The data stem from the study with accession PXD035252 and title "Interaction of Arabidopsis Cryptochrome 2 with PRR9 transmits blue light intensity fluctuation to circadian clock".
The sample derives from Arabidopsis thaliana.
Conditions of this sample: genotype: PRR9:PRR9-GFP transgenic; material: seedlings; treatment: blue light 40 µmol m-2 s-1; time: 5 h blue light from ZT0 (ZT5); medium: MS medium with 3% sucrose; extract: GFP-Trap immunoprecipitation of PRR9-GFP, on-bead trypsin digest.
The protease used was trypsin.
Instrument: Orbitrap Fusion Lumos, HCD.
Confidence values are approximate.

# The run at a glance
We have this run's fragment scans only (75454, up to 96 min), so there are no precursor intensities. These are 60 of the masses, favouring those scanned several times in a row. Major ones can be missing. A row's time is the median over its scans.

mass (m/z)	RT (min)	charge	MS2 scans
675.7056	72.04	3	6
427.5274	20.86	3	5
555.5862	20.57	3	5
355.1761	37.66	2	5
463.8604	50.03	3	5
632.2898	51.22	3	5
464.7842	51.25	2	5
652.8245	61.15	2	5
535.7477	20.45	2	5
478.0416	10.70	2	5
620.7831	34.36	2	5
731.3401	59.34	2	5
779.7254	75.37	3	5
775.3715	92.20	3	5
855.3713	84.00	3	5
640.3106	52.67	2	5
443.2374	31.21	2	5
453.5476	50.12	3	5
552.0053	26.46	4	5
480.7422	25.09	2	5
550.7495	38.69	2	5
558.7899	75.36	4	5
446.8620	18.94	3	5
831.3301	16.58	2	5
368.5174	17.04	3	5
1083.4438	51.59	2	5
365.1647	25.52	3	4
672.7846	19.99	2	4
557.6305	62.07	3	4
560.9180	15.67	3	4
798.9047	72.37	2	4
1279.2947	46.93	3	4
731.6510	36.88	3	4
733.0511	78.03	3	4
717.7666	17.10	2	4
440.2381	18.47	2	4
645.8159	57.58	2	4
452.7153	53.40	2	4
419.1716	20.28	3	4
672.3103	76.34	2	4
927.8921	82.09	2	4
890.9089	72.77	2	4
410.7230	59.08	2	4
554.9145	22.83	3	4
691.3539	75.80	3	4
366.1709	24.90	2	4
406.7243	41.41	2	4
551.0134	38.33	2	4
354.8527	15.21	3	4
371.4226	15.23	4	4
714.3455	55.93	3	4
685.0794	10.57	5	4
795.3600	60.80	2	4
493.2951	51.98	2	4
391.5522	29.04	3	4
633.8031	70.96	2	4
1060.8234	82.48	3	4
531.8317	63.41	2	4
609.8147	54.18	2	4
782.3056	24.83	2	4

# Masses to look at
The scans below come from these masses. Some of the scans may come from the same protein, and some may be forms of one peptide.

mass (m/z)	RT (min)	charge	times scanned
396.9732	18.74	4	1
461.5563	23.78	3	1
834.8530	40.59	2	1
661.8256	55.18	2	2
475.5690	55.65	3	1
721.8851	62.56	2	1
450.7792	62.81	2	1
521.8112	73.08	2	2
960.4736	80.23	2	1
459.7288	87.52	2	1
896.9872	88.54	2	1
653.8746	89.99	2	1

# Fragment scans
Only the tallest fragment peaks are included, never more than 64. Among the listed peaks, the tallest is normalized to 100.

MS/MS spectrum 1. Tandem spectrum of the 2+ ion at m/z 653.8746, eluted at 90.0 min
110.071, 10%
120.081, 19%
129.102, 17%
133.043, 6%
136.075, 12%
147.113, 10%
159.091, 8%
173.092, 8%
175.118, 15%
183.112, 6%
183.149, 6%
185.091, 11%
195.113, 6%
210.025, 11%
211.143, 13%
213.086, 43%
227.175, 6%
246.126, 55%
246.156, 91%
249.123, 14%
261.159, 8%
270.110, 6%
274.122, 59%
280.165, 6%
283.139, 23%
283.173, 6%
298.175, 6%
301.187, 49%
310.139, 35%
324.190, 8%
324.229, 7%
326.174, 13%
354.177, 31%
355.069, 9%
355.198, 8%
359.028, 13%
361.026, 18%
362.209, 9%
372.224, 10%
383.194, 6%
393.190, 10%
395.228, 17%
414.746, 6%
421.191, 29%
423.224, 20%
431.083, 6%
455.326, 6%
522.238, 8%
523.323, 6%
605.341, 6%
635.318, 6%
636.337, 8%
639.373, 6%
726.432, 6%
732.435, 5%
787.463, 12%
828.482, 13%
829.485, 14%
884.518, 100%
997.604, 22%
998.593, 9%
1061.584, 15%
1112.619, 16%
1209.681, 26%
Proposed sequence: PPDLPSLLLDAR [99%]
Fragment annotation:
175.12,y1
195.11,b2
246.16,y2
280.17,int LPS-H2O
298.18,int LPS
310.14,b3
395.23,a4
423.22,b4
605.34,y11++
639.37,int PSLLLD
787.46,y7
884.52,y8
997.60,y9
1061.58,b10
1112.62,y10
1209.68,y11

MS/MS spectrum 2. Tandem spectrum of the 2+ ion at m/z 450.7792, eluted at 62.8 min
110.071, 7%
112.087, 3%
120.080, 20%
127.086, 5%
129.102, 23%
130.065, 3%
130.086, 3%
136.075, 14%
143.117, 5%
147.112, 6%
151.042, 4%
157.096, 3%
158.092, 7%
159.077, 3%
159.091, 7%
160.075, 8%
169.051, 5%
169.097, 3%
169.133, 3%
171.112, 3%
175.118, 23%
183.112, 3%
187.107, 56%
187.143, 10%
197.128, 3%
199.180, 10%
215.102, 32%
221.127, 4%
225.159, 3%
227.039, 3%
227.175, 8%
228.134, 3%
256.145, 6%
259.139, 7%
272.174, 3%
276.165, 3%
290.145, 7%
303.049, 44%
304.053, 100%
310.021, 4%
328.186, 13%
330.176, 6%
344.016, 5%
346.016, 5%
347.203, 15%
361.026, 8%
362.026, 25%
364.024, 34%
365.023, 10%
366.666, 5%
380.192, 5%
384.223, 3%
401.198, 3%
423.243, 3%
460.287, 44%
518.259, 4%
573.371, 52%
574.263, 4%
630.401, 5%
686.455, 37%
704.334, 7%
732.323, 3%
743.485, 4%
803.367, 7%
Proposed sequence: DVILIATR [99%]
Fragment annotation:
112.09,immonium R-NH3
158.09,y1-NH3
175.12,y1
187.11,a2
215.10,b2
259.14,y2-NH3
276.17,y2
328.19,b3
330.18,y3-NH3
347.20,y3
460.29,y4
573.37,y5
686.46,y6

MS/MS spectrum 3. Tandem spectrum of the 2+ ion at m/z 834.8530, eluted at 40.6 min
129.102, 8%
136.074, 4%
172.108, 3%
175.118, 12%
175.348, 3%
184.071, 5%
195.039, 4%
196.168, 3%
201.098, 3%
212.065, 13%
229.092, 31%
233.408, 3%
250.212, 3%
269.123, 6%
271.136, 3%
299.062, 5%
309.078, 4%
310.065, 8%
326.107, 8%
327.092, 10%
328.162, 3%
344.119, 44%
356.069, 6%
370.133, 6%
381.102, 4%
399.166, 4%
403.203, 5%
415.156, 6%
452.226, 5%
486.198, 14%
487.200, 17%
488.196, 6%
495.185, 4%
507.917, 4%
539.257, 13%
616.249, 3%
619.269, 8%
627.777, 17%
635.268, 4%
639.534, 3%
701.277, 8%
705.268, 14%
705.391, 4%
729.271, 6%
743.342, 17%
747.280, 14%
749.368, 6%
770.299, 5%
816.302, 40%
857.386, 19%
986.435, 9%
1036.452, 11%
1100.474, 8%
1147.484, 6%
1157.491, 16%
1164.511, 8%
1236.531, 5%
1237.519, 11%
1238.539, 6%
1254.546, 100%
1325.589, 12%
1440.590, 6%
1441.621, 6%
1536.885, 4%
Proposed sequence: NNDAPGNENGFSGGYR [99%]
Fragment annotation:
136.07,immonium Y
175.12,y1
201.10,a2
212.07,b2-NH3
229.09,b2
269.12,int PGN
326.11,b3-H2O
327.09,b3-NH3
344.12,b3
415.16,b4
452.23,y4
495.19,b5-NH3
539.26,y5
619.27,y12-NH3++
627.78,y12++
743.34,y7
857.39,y8
986.44,y9
1100.47,y10
1157.49,y11
1236.53,y12-H2O
1237.52,y12-NH3
1254.55,y12
1325.59,y13
1440.59,y14

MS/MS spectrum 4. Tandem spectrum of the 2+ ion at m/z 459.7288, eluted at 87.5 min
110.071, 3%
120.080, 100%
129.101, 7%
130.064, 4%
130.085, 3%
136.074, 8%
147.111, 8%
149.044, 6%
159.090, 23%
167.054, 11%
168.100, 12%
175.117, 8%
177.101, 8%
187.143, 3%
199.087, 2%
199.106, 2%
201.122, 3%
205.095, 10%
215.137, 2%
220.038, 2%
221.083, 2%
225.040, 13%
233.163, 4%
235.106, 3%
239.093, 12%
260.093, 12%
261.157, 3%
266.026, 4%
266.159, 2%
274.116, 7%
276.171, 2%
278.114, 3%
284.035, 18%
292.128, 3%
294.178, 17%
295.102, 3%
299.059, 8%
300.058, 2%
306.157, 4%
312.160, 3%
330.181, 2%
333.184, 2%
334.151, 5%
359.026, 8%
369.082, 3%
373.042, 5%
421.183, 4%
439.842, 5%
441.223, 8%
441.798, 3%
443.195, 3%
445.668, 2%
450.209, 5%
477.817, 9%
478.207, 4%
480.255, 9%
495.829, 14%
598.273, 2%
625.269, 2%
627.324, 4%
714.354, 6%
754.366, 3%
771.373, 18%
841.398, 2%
Proposed sequence: FGSFWFK [99%]
Fragment annotation:
120.08,immonium F
129.10,y1-H2O
130.09,y1-NH3
147.11,y1
159.09,immonium W
177.10,a2
205.10,b2
235.11,int SF
274.12,b3-H2O
292.13,b3
294.18,y2
306.16,int FW-CO
334.15,int FW
421.18,b4-H2O
478.21,int GSFW
480.26,y3
625.27,b5
627.32,y4
714.35,y5
771.37,y6

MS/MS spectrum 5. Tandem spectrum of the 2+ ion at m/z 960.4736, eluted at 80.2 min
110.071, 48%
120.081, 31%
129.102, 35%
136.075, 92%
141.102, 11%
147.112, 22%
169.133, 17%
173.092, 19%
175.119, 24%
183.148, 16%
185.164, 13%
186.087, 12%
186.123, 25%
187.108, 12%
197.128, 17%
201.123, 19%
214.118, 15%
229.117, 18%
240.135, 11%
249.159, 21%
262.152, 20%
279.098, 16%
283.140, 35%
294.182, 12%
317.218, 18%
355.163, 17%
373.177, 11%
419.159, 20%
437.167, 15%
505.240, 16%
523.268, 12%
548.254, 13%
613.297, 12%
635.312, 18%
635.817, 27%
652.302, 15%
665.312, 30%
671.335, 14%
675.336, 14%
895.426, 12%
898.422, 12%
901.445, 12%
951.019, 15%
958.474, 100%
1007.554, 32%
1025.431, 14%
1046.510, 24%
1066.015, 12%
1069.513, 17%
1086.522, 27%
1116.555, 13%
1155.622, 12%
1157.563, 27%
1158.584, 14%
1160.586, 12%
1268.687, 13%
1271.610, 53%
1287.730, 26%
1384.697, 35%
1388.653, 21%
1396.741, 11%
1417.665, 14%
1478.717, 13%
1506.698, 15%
Proposed sequence: YDGTVINAQPWGLGGESR [90%]
Fragment annotation:
136.08,immonium Y
175.12,y1
262.15,y2
279.10,b2
419.16,b4-H2O
437.17,b4
505.24,y5
675.34,y7
958.47,y9
1069.51,y10-NH3
1086.52,y10
1157.56,y11
1271.61,y12
1384.70,y13

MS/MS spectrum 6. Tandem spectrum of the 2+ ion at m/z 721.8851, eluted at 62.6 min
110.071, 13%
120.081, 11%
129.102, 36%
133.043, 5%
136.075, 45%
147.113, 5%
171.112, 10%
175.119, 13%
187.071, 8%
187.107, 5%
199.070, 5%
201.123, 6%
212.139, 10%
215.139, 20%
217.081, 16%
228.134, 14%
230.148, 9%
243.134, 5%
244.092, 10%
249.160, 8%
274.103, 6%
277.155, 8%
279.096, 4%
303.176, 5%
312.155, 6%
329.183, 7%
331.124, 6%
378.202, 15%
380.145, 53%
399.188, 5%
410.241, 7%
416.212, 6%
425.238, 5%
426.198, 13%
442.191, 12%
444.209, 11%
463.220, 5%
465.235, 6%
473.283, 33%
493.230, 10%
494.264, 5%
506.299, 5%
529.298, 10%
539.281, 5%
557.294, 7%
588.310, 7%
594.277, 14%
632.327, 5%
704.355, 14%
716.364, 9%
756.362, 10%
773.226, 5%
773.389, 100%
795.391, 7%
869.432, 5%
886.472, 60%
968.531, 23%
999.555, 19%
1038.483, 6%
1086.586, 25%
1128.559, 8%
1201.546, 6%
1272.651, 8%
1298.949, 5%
Proposed sequence: LGGESLIGQDGIQR [99%]
Fragment annotation:
171.11,b2
175.12,y1
187.07,int GE
199.07,int ES-H2O
201.12,int SL
217.08,int ES
228.13,b3
244.09,int QD
274.10,int GES
303.18,y2
331.12,int GGES
416.21,a5
426.20,b5-H2O
444.21,b5
473.28,y4
529.30,a6
539.28,b6-H2O
557.29,b6
588.31,y5
716.36,y6
756.36,y7-NH3
773.39,y7
886.47,y8
999.56,y9
1086.59,y10
1272.65,y12

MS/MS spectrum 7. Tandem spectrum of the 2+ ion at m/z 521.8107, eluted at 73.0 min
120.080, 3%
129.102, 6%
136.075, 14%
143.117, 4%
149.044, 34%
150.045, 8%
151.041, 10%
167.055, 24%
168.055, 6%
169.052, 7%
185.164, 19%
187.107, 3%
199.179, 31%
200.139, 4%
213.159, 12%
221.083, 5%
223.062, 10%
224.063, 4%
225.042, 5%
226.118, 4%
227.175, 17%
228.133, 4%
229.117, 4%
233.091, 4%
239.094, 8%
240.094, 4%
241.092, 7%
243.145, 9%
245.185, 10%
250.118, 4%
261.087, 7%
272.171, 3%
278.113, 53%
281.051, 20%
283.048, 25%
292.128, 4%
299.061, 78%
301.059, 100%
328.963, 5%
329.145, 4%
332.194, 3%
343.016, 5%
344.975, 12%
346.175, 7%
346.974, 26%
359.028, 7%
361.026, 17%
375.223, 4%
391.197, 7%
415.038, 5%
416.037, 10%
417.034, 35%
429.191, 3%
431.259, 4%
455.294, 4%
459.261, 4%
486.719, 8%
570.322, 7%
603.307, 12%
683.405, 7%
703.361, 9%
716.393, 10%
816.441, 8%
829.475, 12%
Proposed sequence: ILIDVNKID [70%]
Fragment annotation:
199.18,a2
227.18,b2
229.12,y2-H2O
375.22,y3
570.32,y5-H2O
703.36,y6
816.44,y7

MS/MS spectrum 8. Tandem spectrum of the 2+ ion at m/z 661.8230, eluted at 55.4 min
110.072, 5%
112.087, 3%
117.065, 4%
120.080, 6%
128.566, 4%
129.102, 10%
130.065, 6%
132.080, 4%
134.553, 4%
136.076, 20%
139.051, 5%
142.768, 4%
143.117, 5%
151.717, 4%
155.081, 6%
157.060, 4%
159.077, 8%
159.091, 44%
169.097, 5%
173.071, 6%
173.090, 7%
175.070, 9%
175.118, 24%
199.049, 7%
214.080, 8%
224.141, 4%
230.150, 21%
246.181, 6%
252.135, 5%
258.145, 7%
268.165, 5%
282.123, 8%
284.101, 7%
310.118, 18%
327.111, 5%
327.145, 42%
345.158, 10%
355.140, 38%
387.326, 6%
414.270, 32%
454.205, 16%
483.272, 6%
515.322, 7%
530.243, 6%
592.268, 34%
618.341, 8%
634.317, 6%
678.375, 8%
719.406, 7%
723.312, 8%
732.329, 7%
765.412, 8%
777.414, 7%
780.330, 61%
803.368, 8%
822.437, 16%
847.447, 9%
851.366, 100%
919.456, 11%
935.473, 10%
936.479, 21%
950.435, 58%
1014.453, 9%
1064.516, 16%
Proposed sequence: EAWNGSYTPAVK [99%]
Fragment annotation:
129.10,y1-H2O
136.08,immonium Y
159.09,immonium W
173.09,a2
246.18,y2
268.17,int PAV
414.27,y4
515.32,y5
678.38,y6
765.41,y7
822.44,y8
919.46,y9-NH3
936.48,y9

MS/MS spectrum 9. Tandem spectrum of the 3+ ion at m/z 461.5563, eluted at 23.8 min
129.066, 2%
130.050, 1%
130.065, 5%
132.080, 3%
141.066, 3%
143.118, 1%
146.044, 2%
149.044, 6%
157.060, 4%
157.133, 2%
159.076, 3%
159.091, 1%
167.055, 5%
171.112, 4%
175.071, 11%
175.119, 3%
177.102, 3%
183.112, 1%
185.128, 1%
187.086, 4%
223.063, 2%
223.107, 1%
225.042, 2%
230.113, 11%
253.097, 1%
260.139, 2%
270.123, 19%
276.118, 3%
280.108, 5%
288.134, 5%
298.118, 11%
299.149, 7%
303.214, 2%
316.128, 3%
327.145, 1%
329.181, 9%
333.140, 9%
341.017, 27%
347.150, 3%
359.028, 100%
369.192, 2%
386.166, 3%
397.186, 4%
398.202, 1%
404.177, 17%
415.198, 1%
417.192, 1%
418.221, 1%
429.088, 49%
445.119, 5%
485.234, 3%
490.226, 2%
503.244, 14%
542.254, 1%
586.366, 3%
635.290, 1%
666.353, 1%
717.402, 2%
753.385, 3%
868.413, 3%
Proposed sequence: IADSQDSSFEKR [90%]
Fragment annotation:
157.13,a2
175.12,y1
185.13,b2
303.21,y2
490.23,y8-NH3++
542.25,y9++
635.29,y11++
666.35,y5
753.39,y6
868.41,y7

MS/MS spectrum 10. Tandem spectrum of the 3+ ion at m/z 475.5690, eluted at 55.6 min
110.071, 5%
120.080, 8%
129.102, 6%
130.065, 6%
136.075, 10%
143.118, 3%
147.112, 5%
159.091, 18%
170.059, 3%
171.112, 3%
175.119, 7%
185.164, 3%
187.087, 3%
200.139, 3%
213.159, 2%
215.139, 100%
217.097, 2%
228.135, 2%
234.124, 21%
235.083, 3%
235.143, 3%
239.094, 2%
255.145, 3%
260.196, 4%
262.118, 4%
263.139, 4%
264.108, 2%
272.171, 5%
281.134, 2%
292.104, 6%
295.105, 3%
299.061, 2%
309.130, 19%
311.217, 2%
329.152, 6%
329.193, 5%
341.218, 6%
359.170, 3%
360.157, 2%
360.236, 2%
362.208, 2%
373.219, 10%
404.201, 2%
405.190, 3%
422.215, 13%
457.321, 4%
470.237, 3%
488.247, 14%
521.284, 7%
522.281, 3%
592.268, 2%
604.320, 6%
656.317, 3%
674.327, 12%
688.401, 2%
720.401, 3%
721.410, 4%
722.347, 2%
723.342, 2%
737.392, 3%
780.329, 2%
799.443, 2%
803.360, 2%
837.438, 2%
Proposed sequence: NH(cam)IVTEWDTPR [40%]; else (cam)-NHIVTEWDTPR [30%]
These differ only in where the modification sits.
Fragment annotation (best match):
110.07,immonium H
159.09,immonium W
175.12,y1
255.15,y2-NH3
272.17,y2
281.13,a2
292.10,b2-NH3
309.13,b2
329.15,y5-NH3++
373.22,y3
404.20,b3-H2O
405.19,b3-NH3
422.22,b3
470.24,y4-H2O
488.25,y4
521.28,b4
604.32,b5-H2O
656.32,y5-H2O
674.33,y5

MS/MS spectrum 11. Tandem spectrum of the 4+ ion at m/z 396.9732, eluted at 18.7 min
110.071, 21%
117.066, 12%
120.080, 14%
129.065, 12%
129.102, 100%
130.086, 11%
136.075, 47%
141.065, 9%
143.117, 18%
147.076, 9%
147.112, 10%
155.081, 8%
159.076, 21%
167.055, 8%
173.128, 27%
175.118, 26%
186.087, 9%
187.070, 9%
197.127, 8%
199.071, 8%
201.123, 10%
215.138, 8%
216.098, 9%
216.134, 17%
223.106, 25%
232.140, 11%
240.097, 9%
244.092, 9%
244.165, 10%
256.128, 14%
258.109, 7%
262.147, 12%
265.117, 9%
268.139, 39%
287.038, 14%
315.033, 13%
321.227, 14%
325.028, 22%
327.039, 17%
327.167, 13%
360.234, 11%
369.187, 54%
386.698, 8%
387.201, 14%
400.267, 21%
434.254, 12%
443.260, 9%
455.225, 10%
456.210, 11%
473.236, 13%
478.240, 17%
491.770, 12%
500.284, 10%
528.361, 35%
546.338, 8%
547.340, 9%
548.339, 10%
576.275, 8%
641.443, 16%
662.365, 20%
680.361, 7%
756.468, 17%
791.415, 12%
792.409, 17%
Proposed sequence: SKEQINEDIKRPK [99%]
Fragment annotation:
129.10,y1-H2O
130.09,y1-NH3
147.11,y1
216.13,b2
244.17,y2
321.23,y5++
327.17,b3-H2O
400.27,y3
434.25,y7-H2O++
443.26,y7++
455.23,b4-H2O
456.21,b4-NH3
473.24,b4
491.77,y8-NH3++
500.28,y8++
528.36,y4
641.44,y5
756.47,y6

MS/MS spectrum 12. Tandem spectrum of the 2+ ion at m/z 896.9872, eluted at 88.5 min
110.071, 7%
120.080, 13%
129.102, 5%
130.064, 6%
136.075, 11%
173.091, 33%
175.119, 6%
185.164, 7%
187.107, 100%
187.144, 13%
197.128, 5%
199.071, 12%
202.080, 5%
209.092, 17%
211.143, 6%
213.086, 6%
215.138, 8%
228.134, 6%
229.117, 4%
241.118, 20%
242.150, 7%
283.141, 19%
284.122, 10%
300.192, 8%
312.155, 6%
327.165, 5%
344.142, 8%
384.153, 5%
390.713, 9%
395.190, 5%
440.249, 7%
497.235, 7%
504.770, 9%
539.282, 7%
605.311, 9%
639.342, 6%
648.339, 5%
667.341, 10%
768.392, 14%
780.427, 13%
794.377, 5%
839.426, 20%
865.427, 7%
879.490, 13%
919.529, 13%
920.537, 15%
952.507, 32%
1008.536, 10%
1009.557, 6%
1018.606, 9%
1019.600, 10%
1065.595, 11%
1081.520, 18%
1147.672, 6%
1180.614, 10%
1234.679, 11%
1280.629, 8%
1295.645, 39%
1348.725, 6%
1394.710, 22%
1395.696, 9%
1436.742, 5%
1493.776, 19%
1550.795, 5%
Proposed sequence: TLTSVHEAILDDVVLPA [99%]
Fragment annotation:
110.07,immonium H
187.11,y2
187.14,a2
197.13,b2-H2O
211.14,int LP
215.14,b2
229.12,int LD
300.19,y3
344.14,int LDD
639.34,b6
768.39,b7
839.43,b8
952.51,b9
1065.60,b10
1180.61,b11
1295.65,b12
1394.71,b13
1493.78,b14

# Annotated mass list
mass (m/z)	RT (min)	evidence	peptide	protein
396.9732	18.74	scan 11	SKEQINEDIKRPK	CLPR1
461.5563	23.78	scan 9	IADSQDSSFEKR	CLPR1
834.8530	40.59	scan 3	NNDAPGNENGFSGGYR	RGGC
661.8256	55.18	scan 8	EAWNGSYTPAVK	Uncharacterized protein (Q9FMY0)
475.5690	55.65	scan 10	NH(cam)IVTEWDTPR (only a guess)	GLO2, if the peptide is right
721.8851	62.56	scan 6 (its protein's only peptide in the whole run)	LGGESLIGQDGIQR	MitHPPK/DHPS (rests on one peptide)
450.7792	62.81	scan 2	DVILIATR	RPS7A
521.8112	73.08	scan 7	ILIDVNKID (uncertain)	GLO2, if the peptide is right
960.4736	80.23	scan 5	YDGTVINAQPWGLGGESR	Uncharacterized protein (Q9FMY0)
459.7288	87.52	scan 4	FGSFWFK	Uncharacterized protein (Q9FMY0)
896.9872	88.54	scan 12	TLTSVHEAILDDVVLPA	RPS7A
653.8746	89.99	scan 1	PPDLPSLLLDAR	CLPR1

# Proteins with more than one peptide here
- Scans 1, 9 and 11: 3 peptides of ATP-dependent Clp protease proteolytic subunit-related protein 1, chloroplastic (CLPR1, Q9XJ35). These scans cover residues 169-180, 323-335 and 351-362 of its 387 residues.
- Scans 2 and 12: 2 peptides of Small ribosomal subunit protein eS7z (RPS7A, Q9C514). These scans cover residues 92-99 and 118-134 of its 191 residues.
- Scans 4, 5 and 8: 3 peptides of Uncharacterized protein (Q9FMY0). These scans cover residues 257-286 and 374-380 of its 437 residues.